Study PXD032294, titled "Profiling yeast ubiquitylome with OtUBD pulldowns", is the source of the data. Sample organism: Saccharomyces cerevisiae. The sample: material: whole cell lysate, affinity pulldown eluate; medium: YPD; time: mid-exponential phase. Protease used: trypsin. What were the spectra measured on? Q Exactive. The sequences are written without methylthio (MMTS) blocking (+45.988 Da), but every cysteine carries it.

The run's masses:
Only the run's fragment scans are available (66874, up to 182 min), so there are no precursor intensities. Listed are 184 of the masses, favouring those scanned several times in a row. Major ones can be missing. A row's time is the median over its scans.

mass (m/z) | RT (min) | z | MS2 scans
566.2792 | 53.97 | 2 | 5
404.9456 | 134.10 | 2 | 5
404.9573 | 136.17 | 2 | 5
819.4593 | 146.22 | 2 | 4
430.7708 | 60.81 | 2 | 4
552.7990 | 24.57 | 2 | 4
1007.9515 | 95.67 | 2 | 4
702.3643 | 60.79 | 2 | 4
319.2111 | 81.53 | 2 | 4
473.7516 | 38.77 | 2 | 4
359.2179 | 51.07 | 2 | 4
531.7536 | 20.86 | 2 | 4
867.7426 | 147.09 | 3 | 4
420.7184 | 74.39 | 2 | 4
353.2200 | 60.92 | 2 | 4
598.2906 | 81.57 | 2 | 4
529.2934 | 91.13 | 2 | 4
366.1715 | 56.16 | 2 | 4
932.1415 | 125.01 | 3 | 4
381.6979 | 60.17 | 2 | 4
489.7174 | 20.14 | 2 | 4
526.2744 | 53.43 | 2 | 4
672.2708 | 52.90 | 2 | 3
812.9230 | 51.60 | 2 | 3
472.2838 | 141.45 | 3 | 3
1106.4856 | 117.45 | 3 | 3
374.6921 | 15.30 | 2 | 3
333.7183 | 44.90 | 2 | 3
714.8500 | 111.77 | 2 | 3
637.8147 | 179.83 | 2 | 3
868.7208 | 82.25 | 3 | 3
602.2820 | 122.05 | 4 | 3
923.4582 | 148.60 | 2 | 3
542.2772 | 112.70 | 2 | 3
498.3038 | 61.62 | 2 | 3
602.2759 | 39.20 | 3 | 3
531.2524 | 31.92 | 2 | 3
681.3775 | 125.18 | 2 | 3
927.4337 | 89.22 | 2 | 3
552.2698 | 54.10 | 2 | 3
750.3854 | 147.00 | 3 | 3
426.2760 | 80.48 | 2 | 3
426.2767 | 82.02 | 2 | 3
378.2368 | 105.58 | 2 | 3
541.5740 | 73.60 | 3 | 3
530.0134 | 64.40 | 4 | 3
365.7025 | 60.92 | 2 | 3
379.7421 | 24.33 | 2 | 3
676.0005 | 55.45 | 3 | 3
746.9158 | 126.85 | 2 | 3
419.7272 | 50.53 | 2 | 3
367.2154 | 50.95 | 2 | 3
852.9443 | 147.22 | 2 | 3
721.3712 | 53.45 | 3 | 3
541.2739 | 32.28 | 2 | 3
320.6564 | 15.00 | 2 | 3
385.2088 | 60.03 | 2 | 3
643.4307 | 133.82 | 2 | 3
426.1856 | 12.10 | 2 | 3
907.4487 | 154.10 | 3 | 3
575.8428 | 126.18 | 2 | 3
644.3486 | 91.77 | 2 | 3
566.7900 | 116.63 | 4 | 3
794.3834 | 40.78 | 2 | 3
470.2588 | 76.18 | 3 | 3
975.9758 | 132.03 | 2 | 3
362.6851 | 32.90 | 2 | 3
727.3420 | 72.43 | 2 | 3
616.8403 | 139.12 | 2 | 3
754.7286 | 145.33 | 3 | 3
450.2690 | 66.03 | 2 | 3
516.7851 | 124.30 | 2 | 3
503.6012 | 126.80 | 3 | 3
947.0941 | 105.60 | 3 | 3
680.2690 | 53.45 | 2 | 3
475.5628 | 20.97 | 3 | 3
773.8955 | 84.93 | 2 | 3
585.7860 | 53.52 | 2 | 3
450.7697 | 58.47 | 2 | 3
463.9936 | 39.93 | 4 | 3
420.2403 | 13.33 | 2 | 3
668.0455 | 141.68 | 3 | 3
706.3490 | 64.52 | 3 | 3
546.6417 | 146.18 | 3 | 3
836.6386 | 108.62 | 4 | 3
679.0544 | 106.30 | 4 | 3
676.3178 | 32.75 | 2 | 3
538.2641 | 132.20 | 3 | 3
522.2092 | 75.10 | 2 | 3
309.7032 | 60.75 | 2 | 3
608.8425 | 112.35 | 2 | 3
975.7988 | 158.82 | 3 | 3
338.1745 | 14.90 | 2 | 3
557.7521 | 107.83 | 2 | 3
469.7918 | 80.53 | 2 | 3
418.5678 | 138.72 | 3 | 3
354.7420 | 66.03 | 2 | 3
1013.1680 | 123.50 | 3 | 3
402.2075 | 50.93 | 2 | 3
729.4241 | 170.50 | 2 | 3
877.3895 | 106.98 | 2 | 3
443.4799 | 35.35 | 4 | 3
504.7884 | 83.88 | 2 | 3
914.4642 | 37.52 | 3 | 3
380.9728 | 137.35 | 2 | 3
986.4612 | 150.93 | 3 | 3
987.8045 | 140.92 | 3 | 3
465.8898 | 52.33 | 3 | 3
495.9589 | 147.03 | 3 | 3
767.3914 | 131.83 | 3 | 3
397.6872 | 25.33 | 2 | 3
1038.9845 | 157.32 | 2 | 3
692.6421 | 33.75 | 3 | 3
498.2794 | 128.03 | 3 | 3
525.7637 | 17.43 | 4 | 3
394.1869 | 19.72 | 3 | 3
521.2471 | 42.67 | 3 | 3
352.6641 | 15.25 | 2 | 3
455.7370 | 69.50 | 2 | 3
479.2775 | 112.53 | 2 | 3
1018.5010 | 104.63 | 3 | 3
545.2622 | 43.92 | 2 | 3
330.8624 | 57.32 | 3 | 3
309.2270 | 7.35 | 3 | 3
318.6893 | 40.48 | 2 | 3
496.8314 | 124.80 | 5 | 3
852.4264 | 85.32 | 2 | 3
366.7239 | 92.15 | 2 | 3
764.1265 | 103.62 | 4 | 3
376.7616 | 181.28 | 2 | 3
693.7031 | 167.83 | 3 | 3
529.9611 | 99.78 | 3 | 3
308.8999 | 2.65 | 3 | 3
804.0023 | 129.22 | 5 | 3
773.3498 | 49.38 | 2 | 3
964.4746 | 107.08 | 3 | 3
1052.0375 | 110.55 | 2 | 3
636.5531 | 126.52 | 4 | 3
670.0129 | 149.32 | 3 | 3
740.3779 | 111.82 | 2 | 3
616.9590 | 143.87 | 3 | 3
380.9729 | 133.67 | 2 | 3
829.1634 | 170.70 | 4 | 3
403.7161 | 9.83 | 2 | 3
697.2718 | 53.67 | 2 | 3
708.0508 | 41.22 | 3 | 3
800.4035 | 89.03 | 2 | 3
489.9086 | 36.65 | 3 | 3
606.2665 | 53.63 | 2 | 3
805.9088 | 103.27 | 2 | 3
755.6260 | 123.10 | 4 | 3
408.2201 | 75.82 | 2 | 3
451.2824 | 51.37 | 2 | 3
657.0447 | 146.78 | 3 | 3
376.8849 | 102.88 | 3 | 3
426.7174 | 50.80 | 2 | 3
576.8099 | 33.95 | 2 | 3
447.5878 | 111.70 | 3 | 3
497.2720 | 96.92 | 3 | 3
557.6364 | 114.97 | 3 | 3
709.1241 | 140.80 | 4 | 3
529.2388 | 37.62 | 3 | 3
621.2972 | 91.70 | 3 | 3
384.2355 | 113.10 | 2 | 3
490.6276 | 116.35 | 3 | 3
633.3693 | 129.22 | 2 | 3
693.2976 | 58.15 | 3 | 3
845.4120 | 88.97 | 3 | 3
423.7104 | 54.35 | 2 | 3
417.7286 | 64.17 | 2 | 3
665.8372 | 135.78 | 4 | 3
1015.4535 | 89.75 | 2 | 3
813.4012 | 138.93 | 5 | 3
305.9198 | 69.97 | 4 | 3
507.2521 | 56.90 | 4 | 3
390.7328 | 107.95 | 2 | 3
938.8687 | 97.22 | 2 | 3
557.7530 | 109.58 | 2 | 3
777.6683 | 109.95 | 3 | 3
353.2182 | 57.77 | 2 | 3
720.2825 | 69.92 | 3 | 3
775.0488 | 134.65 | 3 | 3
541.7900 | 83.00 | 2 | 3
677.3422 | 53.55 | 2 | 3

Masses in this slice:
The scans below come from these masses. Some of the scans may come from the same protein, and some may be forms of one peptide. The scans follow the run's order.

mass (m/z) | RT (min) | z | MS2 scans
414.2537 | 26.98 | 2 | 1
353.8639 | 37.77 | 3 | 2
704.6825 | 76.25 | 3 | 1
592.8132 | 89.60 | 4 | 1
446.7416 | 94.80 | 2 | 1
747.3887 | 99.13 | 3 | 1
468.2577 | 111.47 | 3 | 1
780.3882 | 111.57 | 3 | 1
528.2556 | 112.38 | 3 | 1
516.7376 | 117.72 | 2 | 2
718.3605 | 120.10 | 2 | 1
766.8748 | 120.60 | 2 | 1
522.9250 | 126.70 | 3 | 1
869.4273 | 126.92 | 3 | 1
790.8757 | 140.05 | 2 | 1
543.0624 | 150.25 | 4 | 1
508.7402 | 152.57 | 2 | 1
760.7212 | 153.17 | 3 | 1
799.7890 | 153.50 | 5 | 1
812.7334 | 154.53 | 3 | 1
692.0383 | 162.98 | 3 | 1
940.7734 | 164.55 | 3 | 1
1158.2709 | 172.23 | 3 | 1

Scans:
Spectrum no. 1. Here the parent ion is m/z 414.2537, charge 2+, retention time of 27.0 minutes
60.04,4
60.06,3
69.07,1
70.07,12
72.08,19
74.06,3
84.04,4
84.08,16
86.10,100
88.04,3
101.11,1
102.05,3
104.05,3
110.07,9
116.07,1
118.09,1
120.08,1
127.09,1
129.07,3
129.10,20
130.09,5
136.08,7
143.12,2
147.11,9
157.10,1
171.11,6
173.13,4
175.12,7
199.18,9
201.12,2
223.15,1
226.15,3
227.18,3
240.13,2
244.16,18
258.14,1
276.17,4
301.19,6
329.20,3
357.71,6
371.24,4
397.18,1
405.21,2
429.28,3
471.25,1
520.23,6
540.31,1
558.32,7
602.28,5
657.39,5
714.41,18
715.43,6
Match: LGVEKGPK
How sure: 99%
Fragment matches:
imm(P)	70.07
imm(V)	72.08
imm(E-H2O)	84.04
imm(K-NH3)	84.08
imm(L/I)	86.10
imm(K)	101.11
imm(E)	102.05
y1-H2O	129.10
y1-NH3	130.09
a2	143.12
y1	147.11
int(GV)	157.10
b2	171.11
y2-H2O	226.15
int(EK-H2O)	240.13
y2	244.16
int(EK)	258.14
y3	301.19
y6²⁺	329.20
y7²⁺	357.71
y4	429.28
y5-H2O	540.31
y5	558.32
y6	657.39
y7	714.41

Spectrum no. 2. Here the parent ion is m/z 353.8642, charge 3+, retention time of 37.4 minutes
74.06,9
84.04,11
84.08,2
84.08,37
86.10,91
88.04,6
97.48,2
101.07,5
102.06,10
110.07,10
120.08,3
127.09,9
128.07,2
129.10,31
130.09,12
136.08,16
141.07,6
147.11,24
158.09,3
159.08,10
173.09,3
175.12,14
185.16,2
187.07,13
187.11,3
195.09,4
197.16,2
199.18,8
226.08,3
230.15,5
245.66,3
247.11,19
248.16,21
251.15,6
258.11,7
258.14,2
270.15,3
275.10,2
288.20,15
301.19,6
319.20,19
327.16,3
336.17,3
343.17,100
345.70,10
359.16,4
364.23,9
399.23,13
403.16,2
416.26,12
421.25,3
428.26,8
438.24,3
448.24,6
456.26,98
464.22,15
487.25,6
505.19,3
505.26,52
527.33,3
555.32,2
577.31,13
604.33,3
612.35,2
Match: RADLVGEATK
How sure: 99%
Fragment matches:
y1²⁺	74.06
imm(E-H2O)	84.04
imm(K-NH3)	84.08
imm(L/I)	86.10
imm(D)	88.04
imm(E)	102.06
y1-H2O	129.10
y1-NH3	130.09
y1	147.11
int(AD-CO)	159.08
int(AT)	173.09
int(AD)	187.07
y2-H2O	230.15
y2	248.16
int(GEA)	258.11
y3-H2O	301.19
y3	319.20
b3	343.17
int(GEAT)	359.16
a4	428.26
b4-H2O	438.24
y4	448.24
b4	456.26
y5-H2O	487.25
y5	505.26
a5	527.33
b5	555.32
y6	604.33
b6	612.35

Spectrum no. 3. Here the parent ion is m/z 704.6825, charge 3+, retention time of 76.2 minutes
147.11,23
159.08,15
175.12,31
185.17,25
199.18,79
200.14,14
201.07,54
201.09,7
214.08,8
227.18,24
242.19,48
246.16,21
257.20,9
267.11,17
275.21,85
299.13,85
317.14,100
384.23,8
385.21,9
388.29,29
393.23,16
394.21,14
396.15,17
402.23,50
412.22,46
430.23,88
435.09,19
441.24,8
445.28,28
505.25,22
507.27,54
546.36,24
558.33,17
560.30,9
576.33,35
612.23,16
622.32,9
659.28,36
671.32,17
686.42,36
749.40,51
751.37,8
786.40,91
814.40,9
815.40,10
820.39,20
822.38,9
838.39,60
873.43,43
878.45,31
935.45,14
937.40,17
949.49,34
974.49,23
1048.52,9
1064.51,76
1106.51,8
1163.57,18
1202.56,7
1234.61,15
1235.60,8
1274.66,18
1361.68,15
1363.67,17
Match: IIEEHESPIDAEK(gg)NFAR
How sure: 90%
Fragment matches:
y1	175.12
a2	199.18
b2	227.18
y2	246.16
y3	393.23
int(EEH)	396.15
y4	507.27
b5	622.32
y5	749.40
y13²⁺	814.40
b7-H2O	820.39
b7	838.39
y6	878.45
b8	935.45
y7	949.49
b9	1048.52
y8	1064.51
b10	1163.57
y10	1274.66
y11	1361.68

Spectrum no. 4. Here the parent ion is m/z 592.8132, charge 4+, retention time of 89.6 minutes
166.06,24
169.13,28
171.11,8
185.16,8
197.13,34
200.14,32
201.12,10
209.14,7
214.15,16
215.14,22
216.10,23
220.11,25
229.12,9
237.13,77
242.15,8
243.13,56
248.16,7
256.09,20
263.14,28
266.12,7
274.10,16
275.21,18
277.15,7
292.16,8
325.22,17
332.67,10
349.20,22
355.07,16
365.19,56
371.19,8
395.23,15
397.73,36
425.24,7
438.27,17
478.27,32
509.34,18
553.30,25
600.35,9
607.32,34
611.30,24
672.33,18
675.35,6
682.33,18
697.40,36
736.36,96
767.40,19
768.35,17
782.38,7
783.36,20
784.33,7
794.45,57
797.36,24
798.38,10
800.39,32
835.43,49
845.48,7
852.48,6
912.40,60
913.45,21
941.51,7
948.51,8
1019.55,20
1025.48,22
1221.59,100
Match: VHQIEEVLAKPVIDDEDYKK
How sure: 99%
Fragment matches:
int(PV-CO)	169.13
int(PV)	197.13
int(AK)	200.14
int(EV-CO)	201.12
a2	209.14
int(QI-CO)	214.15
int(IE-CO)	215.14
int(EV)	229.12
b2	237.13
int(QI)	242.15
int(IE)	243.13
int(HQ)	266.12
y2	275.21
y4²⁺	277.15
int(YK)	292.16
int(KPV)	325.22
y5-H2O²⁺	332.67
b3	365.19
int(QIE)	371.19
int(PVID)	425.24
y3	438.27
b4	478.27
y4	553.30
b5	607.32
y10²⁺	611.30
y11²⁺	675.35
y5	682.33
b6	736.36
y13²⁺	767.40
y6	797.36
b7	835.43
y7	912.40
b8	948.51
b9	1019.55
y8	1025.48
y10	1221.59

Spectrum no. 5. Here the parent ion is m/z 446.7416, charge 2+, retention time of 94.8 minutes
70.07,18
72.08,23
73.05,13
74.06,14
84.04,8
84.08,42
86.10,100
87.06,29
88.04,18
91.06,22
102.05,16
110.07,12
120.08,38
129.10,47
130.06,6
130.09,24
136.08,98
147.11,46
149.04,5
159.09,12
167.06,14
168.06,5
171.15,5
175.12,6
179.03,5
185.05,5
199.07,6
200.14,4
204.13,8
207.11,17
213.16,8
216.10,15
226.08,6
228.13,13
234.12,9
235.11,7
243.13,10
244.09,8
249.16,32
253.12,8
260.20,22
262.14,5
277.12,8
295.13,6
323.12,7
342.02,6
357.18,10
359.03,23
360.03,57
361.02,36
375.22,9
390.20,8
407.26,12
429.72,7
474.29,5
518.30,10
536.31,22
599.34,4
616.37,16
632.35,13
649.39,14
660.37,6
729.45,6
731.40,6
Match: NELEFLK
How sure: 99%
Fragment matches:
imm(E-H2O)	84.04
imm(K-NH3)	84.08
imm(L/I)	86.10
a1	87.06
imm(E)	102.05
imm(F)	120.08
y1-H2O	129.10
y1-NH3	130.09
y1	147.11
a2	216.10
b2-H2O	226.08
b2	244.09
y2	260.20
b3	357.18
int(LEF)	390.20
y3	407.26
y4-H2O	518.30
y4	536.31
y5	649.39

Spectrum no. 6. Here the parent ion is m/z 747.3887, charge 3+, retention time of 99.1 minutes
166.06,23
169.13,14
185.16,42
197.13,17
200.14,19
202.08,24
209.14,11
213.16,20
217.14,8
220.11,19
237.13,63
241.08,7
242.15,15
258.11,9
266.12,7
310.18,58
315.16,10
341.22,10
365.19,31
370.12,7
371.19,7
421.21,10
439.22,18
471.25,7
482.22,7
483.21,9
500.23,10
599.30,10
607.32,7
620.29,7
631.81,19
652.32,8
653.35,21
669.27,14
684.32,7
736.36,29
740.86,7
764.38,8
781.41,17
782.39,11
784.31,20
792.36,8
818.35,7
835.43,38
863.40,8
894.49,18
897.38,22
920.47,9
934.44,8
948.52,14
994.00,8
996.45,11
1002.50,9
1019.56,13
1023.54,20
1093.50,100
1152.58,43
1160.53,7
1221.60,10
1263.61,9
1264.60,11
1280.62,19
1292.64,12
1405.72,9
Relative to scan 4, this peptide measures about 128.08 Da lighter. The peaks in common include scan 4's b2, b3, b5, b6, b7 and b8. Shifted by that mass: that scan's y6 to 669.27 (y5 here), y8 to 897.38 (y7 here), y10 to 1093.50 (y9 here).
Match: VHQIEEVLAKPVIDDEDYK
How sure: 99%
Fragment matches:
int(PV-CO)	169.13
int(VL-CO)	185.16
int(PV)	197.13
int(AK)	200.14
a2	209.14
int(VL)	213.16
b2	237.13
int(QI)	242.15
int(HQ)	266.12
y2	310.18
b3	365.19
int(QIE)	371.19
int(IEEV)	471.25
int(QIEE)	500.23
b5	607.32
y5	669.27
b6	736.36
b7	835.43
y7	897.38
b8	948.52
y17-NH3²⁺	994.00
y8	996.45
y17²⁺	1002.50
y9	1093.50
y10	1221.60
y11	1292.64
y12	1405.72

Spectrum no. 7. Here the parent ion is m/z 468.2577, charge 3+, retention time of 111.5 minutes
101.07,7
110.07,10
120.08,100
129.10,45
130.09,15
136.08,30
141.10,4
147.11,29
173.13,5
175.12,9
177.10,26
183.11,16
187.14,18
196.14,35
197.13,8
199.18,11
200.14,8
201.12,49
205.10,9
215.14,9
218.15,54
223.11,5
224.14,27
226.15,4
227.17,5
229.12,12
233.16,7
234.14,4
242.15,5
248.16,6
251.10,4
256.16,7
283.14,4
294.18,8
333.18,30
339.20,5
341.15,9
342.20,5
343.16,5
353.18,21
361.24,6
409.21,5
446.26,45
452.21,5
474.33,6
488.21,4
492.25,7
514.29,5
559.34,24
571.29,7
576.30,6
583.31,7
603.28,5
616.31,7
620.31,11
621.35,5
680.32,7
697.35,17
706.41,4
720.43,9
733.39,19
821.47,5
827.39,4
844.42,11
Match: DLKPENFLIDAK
How sure: 99%
Fragment matches:
imm(F)	120.08
y1-H2O	129.10
y1-NH3	130.09
y1	147.11
int(LI-CO)	199.18
y2-H2O	200.14
a2	201.12
y2	218.15
int(KP)	226.15
int(LI)	227.17
b2	229.12
y3	333.18
b3-H2O	339.20
int(PEN)	341.15
int(LID)	342.20
y4	446.26
int(PENF)	488.21
y5	559.34
b5	583.31
b6-NH3	680.32
b6	697.35
y6	706.41
b7-NH3	827.39
b7	844.42

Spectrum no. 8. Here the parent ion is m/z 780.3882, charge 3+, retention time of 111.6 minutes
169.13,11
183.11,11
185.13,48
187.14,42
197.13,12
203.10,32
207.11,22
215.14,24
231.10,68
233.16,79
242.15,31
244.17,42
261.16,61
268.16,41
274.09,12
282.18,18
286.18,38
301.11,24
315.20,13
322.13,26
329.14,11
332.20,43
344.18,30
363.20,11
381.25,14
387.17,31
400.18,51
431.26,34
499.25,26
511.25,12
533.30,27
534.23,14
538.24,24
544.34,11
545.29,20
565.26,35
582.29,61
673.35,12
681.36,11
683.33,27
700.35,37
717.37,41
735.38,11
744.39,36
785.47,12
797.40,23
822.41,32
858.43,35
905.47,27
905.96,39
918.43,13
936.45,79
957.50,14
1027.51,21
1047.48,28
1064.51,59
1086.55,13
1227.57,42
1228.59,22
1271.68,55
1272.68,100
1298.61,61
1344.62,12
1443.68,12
Match: TEIIENPVVEEEVNAQTEAPK
How sure: 99%
Fragment matches:
a2	203.10
b2	231.10
y2	244.17
y3	315.20
b3	344.18
y5	545.29
y6	673.35
b6-NH3	683.33
b6	700.35
y7	744.39
b7	797.40
y8	858.43
y9	957.50
y10	1086.55
y12	1344.62
y13	1443.68

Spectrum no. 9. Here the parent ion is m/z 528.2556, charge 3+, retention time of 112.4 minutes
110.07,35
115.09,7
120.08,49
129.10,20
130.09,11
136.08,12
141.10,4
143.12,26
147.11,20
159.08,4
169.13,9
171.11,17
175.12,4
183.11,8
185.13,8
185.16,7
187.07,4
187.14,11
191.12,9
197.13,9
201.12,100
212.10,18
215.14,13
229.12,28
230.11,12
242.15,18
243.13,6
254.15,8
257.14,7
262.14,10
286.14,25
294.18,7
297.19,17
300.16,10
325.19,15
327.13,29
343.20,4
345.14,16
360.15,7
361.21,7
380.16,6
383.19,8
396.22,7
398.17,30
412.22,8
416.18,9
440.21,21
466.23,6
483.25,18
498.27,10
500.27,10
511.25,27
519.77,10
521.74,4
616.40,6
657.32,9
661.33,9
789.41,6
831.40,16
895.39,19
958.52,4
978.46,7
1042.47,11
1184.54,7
Match: DLGIAAFSM(ox)YHVDK
How sure: 99%
Fragment matches:
imm(H)	110.07
imm(F)	120.08
y1-H2O	129.10
y1-NH3	130.09
imm(Y)	136.08
int(LG-CO)	143.12
y1	147.11
int(LG)	171.11
int(IA)	185.13
a2	201.12
b2	229.12
int(GIA)	242.15
y2	262.14
b3	286.14
y3-H2O	343.20
y3	361.21
y4	498.27
y8²⁺	521.74
y5	661.33
y7-CH4SO	831.40
y7	895.39
y8	1042.47
y10	1184.54

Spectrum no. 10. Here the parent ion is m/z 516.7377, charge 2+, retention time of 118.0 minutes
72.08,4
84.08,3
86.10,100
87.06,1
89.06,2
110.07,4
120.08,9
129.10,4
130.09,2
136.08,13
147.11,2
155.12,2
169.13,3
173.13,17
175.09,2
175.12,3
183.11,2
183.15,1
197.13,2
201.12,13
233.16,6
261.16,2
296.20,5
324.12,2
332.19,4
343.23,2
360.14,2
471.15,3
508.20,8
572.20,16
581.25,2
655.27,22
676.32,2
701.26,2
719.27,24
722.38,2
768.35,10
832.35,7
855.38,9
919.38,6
Match: LSIFTM(ox)CR
How sure: 99%
Fragment matches:
imm(L/I)	86.10
imm(F)	120.08
a2	173.13
y1	175.12
b2-H2O	183.11
b2	201.12
int(IF-CO)	233.16
int(IF)	261.16
b3-H2O	296.20
y2	324.12
y5²⁺	360.14
y3	471.15
y4-CH4SO	508.20
y4	572.20
y5-CH4SO	655.27
y5-H2O	701.26
y5	719.27
y6-CH4SO	768.35
y6	832.35
y7-CH4SO	855.38
y7	919.38

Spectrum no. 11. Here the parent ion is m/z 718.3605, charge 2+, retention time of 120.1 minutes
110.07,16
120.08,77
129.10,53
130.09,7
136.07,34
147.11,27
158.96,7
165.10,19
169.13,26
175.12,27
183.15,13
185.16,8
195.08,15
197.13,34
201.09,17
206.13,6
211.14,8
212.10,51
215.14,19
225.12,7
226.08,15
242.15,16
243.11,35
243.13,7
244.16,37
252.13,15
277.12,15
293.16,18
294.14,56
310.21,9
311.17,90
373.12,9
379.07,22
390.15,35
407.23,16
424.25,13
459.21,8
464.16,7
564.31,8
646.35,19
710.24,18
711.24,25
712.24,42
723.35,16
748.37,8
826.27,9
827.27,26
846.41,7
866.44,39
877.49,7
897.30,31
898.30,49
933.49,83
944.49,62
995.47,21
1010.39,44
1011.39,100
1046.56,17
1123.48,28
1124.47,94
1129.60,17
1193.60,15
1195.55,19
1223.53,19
Match: NQM(ox)LPICVSQLK
How sure: 90%
Fragment matches:
y1-H2O	129.10
y1-NH3	130.09
y1	147.11
b2-NH3	226.08
b2	243.11
b3-NH3	373.12
b3	390.15
y6	723.35
y8	933.49
y9	1046.56
y10	1193.60

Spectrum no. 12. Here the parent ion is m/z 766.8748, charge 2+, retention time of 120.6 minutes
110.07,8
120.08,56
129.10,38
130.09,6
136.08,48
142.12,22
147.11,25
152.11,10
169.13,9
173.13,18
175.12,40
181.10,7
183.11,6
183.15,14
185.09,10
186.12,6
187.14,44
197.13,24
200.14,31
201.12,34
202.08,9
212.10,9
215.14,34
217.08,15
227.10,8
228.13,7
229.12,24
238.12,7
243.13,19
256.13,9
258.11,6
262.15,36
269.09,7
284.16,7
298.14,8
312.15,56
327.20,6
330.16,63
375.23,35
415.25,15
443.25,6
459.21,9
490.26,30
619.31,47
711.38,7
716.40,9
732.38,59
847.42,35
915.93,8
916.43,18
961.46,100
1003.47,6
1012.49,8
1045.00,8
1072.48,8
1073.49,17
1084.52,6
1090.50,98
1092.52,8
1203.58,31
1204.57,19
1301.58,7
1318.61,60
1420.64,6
Match: LTDLENDIEDISR
How sure: 99%
Fragment matches:
int(IS-CO)	173.13
y1	175.12
int(IS-H2O)	183.11
a2	187.14
b2-H2O	197.13
int(IS)	201.12
b2	215.14
int(TD)	217.08
int(DL)	229.12
int(LE)	243.13
y2	262.15
b3-H2O	312.15
b3	330.16
y3	375.23
a4	415.25
b4	443.25
int(TDLE)	459.21
y4	490.26
y5	619.31
y6	732.38
y7	847.42
y8	961.46
y9-H2O	1072.48
y9-NH3	1073.49
y9	1090.50
y10	1203.58
y11-NH3	1301.58
y11	1318.61

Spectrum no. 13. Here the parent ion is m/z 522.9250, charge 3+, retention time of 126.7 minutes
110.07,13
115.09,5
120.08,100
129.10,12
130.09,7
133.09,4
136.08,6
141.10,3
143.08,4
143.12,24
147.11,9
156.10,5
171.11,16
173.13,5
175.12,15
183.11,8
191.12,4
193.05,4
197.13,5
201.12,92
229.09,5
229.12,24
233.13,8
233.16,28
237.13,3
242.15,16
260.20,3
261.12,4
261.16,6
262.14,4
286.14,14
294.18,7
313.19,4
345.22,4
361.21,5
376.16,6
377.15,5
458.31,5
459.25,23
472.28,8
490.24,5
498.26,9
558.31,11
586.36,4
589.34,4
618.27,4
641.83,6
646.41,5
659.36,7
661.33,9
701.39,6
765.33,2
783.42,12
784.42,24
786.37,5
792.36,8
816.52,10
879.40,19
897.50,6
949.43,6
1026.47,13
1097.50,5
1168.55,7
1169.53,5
Against scan 9, the neutral mass is about 15.99 Da lighter. Shared peaks include scan 9's b2, b3, y1, y2, y3, y4 and y5. Moved by the same mass: that scan's y7 to 879.40, y8 to 1026.47, y10 to 1168.55.
Match: DLGIAAFSMYHVDK
How sure: 99%
Fragment matches:
imm(H)	110.07
int(AA-CO)	115.09
imm(F)	120.08
y1-H2O	129.10
y1-NH3	130.09
imm(Y)	136.08
int(AA)	143.08
int(LG-CO)	143.12
y1	147.11
int(LG)	171.11
a2	201.12
b2	229.12
int(HV)	237.13
int(GIA)	242.15
y2	262.14
b3	286.14
int(GIAA)	313.19
y3	361.21
y4	498.26
y5	661.33
y6	792.36
y7	879.40
y8	1026.47
y9	1097.50
y10	1168.55

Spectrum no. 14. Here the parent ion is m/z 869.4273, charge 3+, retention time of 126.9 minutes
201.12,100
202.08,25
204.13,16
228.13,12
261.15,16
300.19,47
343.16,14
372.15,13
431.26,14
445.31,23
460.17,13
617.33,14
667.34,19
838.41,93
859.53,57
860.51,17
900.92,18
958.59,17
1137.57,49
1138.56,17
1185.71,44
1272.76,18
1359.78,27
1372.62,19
Match: SIVYNNIEGSDFKPYM(ox)DALNIGK as its M+2 isotope
How sure: 85%
Fragment matches:
b2	201.12
y2	204.13
b3	300.19
y4	431.26
y16²⁺	900.92
y10	1137.57

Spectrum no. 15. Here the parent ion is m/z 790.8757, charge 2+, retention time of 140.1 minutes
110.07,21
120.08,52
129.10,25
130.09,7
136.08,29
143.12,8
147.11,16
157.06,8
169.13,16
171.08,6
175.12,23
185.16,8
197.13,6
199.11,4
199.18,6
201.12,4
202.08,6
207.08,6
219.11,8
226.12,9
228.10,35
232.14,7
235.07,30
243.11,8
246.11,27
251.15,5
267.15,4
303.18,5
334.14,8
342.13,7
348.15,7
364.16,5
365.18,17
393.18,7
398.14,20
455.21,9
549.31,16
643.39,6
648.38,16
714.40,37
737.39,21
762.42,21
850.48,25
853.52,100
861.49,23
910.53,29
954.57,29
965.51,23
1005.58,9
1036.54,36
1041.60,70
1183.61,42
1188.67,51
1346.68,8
Match: M(ox)SYFADINFSTLR
How sure: 99%
Fragment matches:
imm(F)	120.08
imm(Y)	136.08
b2-CH4SO	171.08
y1	175.12
a2	207.08
b2	235.07
b3-CH4SO	334.14
b3	398.14
y6	737.39
y7	850.48
y8	965.51
y9	1036.54
y10	1183.61
y11	1346.68

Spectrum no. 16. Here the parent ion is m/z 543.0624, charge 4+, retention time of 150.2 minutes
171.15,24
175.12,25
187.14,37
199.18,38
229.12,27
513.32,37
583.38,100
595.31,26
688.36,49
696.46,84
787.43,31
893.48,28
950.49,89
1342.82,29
Match: KLIIDLATLTHYVSGPNSVK
How sure: 90%
Fragment matches:
int(ID)	229.12
b5	583.38
y7	688.36
b6	696.46
y8	787.43
y9	950.49

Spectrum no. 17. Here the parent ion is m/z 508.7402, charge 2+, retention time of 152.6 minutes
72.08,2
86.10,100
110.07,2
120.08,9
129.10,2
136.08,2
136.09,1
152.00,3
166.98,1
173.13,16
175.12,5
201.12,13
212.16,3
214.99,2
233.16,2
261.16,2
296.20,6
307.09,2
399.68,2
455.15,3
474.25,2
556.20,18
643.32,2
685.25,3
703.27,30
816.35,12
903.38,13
Against scan 10, this peptide measures about 16.00 Da lighter. Recurring here: scan 10's b2 and y1. Moved by the same mass: that scan's y3 to 455.15, y4 to 556.20, y5 to 703.27, y6 to 816.35, y7 to 903.38.
Match: LSIFTMCR
How sure: 99%
Fragment matches:
imm(L/I)	86.10
imm(F)	120.08
a2	173.13
y1	175.12
b2	201.12
int(IF-CO)	233.16
int(IF)	261.16
b3-H2O	296.20
y2-NH3	307.09
y6-H2O²⁺	399.68
y3	455.15
y4	556.20
y5-H2O	685.25
y5	703.27
y6	816.35
y7	903.38

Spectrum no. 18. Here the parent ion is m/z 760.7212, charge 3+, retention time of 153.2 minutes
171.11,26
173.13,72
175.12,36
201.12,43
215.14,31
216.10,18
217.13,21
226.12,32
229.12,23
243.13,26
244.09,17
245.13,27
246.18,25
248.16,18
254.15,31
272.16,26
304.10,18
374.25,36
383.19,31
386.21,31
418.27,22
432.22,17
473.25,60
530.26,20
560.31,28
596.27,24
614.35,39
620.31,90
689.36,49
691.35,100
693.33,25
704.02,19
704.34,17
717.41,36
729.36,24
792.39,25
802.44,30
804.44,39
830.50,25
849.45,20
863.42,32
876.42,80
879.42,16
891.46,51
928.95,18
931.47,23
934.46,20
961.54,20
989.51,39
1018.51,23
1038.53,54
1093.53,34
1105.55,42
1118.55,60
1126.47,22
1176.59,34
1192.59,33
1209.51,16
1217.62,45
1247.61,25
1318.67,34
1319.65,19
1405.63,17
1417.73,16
Match: VAPGVEFYVAAASSEIEADARK
How sure: 99%
Fragment matches:
b2	171.11
int(APG)	226.12
int(PGV)	254.15
y3	374.25
int(PGVE)	383.19
int(PGVEF)	530.26
y5	560.31
y6	689.36
y20³⁺	704.02
y7	802.44
b8	863.42
y17²⁺	928.95
y9	1018.51
y10	1105.55
y11	1176.59
y12	1247.61
y13	1318.67
y14	1417.73

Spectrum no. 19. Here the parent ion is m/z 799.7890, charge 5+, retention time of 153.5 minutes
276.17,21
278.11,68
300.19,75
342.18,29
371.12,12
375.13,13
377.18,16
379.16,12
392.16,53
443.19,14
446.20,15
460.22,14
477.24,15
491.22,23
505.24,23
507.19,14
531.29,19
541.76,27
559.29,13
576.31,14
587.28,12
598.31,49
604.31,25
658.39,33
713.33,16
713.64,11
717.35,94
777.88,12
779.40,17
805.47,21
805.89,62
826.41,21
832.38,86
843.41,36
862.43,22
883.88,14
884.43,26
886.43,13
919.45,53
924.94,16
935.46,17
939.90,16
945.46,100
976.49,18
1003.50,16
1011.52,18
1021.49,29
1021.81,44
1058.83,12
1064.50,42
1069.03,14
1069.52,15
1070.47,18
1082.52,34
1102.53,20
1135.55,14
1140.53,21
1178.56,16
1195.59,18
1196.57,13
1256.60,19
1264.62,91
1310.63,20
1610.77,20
Match: SIVYNNIEGSDFKPYMDALNIGKDDLHLDGELQDR
How sure: 99%
Fragment matches:
int(FK)	276.17
int(YN)	278.11
b3	300.19
int(NNI)	342.18
int(VYN)	377.18
int(YNN)	392.16
int(VYNN)	491.22
int(YNNI)	505.24
int(PYMD)	507.19
y4	531.29
y9²⁺	541.76
b5-H2O	559.29
y10²⁺	598.31
y12²⁺	713.33
y6	717.35
y14²⁺	805.89
y7	832.38
y22³⁺	843.41
y15²⁺	862.43
y16²⁺	919.45
y8	945.46
y18²⁺	1011.52
y27³⁺	1021.49
y28³⁺	1064.50
y19²⁺	1069.03
y9	1082.52
y22²⁺	1264.62
y11	1310.63
y14	1610.77

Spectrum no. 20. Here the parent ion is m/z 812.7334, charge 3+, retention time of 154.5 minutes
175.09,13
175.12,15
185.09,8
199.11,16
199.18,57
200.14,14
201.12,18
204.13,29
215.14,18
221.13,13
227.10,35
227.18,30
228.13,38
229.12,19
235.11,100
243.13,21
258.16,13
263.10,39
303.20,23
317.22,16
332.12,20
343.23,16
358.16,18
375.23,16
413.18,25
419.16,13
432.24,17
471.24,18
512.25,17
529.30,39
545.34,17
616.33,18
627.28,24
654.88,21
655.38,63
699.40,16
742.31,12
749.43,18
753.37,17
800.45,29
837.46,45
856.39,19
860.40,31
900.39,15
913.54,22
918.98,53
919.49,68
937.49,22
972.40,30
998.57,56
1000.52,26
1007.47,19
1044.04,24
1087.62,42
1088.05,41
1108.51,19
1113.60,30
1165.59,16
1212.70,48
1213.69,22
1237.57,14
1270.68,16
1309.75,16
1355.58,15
Match: DFSSYYSVERDPLQNFIISR
How sure: 90%
Fragment matches:
y1	175.12
a2	235.11
b2	263.10
b3-H2O	332.12
y3	375.23
b4-H2O	419.16
y6	749.43
y14²⁺	837.46
y15²⁺	918.98
y15²⁺ iso1	919.49
y16²⁺	1000.52
y17²⁺	1044.04
y9	1087.62

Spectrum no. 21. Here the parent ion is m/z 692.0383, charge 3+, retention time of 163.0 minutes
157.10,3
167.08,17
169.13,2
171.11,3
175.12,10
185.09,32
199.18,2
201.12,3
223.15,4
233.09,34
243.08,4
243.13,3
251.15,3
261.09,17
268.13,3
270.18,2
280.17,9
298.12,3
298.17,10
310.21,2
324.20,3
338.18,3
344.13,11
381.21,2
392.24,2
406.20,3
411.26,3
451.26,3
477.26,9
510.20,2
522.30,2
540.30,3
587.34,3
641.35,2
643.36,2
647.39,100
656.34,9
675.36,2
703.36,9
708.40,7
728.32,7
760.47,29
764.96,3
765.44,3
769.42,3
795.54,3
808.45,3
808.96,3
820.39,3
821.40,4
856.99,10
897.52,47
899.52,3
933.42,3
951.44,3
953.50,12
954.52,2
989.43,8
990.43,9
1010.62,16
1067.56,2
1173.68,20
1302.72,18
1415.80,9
Match: EMTPSILEYLHIPVIYR
How sure: 99%
Fragment matches:
int(PS-CO)	157.10
int(PS-H2O)	167.08
y1	175.12
int(PS)	185.09
int(SI)	201.12
int(LH-CO)	223.15
a2	233.09
b2-H2O	243.08
int(LE)	243.13
int(LH)	251.15
b2	261.09
int(PSI-H2O)	280.17
int(PSI)	298.17
int(IPV)	310.21
y5²⁺	324.20
y2	338.18
b3-H2O	344.13
int(LEY)	406.20
int(PSIL)	411.26
y3	451.26
int(PSILE)	540.30
y9²⁺	587.34
y10-NH3²⁺	643.36
y5	647.39
int(PSILEY)	703.36
y11²⁺	708.40
y6	760.47
y12²⁺	764.96
y13²⁺	808.45
y14²⁺	856.99
y7	897.52
y8	1010.62
y9	1173.68
y10	1302.72
y11	1415.80

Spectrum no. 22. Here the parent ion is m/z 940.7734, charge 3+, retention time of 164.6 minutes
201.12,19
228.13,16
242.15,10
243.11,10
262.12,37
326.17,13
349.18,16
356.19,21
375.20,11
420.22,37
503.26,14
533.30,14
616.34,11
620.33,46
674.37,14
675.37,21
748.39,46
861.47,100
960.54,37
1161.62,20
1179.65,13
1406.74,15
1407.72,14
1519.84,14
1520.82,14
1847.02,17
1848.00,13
Match: GGFIAGLVNDGNTCFM(ox)NSVLQSLASSR
How sure: 90%
Fragment matches:
int(SL)	201.12
int(LQ)	242.15
b3	262.12
y3	349.18
b4	375.20
y4	420.22
b6	503.26
y5	533.30
b7	616.34
y6	620.33
y7	748.39
y8	861.47
y9	960.54
y11	1161.62

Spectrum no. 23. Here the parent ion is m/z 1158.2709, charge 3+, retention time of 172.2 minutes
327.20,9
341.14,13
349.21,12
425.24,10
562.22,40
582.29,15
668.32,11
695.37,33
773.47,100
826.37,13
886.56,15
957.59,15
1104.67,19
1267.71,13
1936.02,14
Match: DANNFPIAPGADQLLPLVDGADYFAIPLTITTK as its M+1 isotope
How sure: 55%
Fragment matches:
int(PGAD)	341.14
y3	349.21
int(PLVD)	425.24
b5	562.22
int(PGADQL)	582.29
y7	773.47
b8-NH3	826.37
y8	886.56
y9	957.59
y10	1104.67
y11	1267.71

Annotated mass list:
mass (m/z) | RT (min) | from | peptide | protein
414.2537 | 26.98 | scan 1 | LGVEKGPK | CAR1
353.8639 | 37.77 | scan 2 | RADLVGEATK | CAR1
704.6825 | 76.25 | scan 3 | IIEEHESPIDAEK(gg)NFAR | YLR413W
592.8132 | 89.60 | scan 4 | VHQIEEVLAKPVIDDEDYKK | UBP1
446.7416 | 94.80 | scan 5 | NELEFLK | LSB1
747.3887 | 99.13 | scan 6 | VHQIEEVLAKPVIDDEDYK | UBP1
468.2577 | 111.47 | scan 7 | DLKPENFLIDAK | DBF2
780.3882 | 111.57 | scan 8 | TEIIENPVVEEEVNAQTEAPK | LYS4
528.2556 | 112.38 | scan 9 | DLGIAAFSM(ox)YHVDK | CAR1
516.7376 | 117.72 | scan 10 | LSIFTM(ox)CR | YLR413W
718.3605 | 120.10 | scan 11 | NQM(ox)LPICVSQLK | MDH2
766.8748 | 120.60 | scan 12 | LTDLENDIEDISR | CRT10
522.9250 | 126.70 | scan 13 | DLGIAAFSMYHVDK | CAR1
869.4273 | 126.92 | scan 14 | SIVYNNIEGSDFKPYM(ox)DALNIGK as its M+2 isotope | YLR413W
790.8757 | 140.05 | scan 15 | M(ox)SYFADINFSTLR | DBF2
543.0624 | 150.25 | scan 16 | KLIIDLATLTHYVSGPNSVK | LYS4
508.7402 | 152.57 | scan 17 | LSIFTMCR | YLR413W
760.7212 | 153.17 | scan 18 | VAPGVEFYVAAASSEIEADARK | LYS4
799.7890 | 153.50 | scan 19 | SIVYNNIEGSDFKPYMDALNIGKDDLHLDGELQDR | YLR413W
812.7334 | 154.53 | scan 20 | DFSSYYSVERDPLQNFIISR | YMR209C
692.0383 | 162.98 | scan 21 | EMTPSILEYLHIPVIYR | YLR413W
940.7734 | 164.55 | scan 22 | GGFIAGLVNDGNTCFM(ox)NSVLQSLASSR | UBP1
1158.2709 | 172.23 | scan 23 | DANNFPIAPGADQLLPLVDGADYFAIPLTITTK as its M+1 isotope (uncertain) | MDH2, if the peptide is right

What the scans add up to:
- Scans 1, 2, 9 and 13: 3 peptides of Arginase (CAR1, P00812). These scans cover residues 29-36, 91-100 and 214-227 of its 333 residues.
- Scans 3, 10, 14, 17, 19 and 21: 5 peptides of Cell membrane protein YLR413W (YLR413W, Q06689). These scans cover residues 440-464, 487-521 and 659-675 of its 675 residues.
- Scans 4, 6 and 22: 3 peptides of Ubiquitin carboxyl-terminal hydrolase 1 (UBP1, P25037). These scans cover residues 97-123 and 426-445 of its 809 residues.
- Scans 7 and 15: 2 peptides of Cell cycle protein kinase DBF2 (DBF2, P22204). These scans cover residues 300-311 and 474-486 of its 572 residues.
- Scans 8, 16 and 18: 3 peptides of Homoaconitase, mitochondrial (LYS4, P49367). These scans cover residues 298-317, 367-388 and 479-499 of its 693 residues.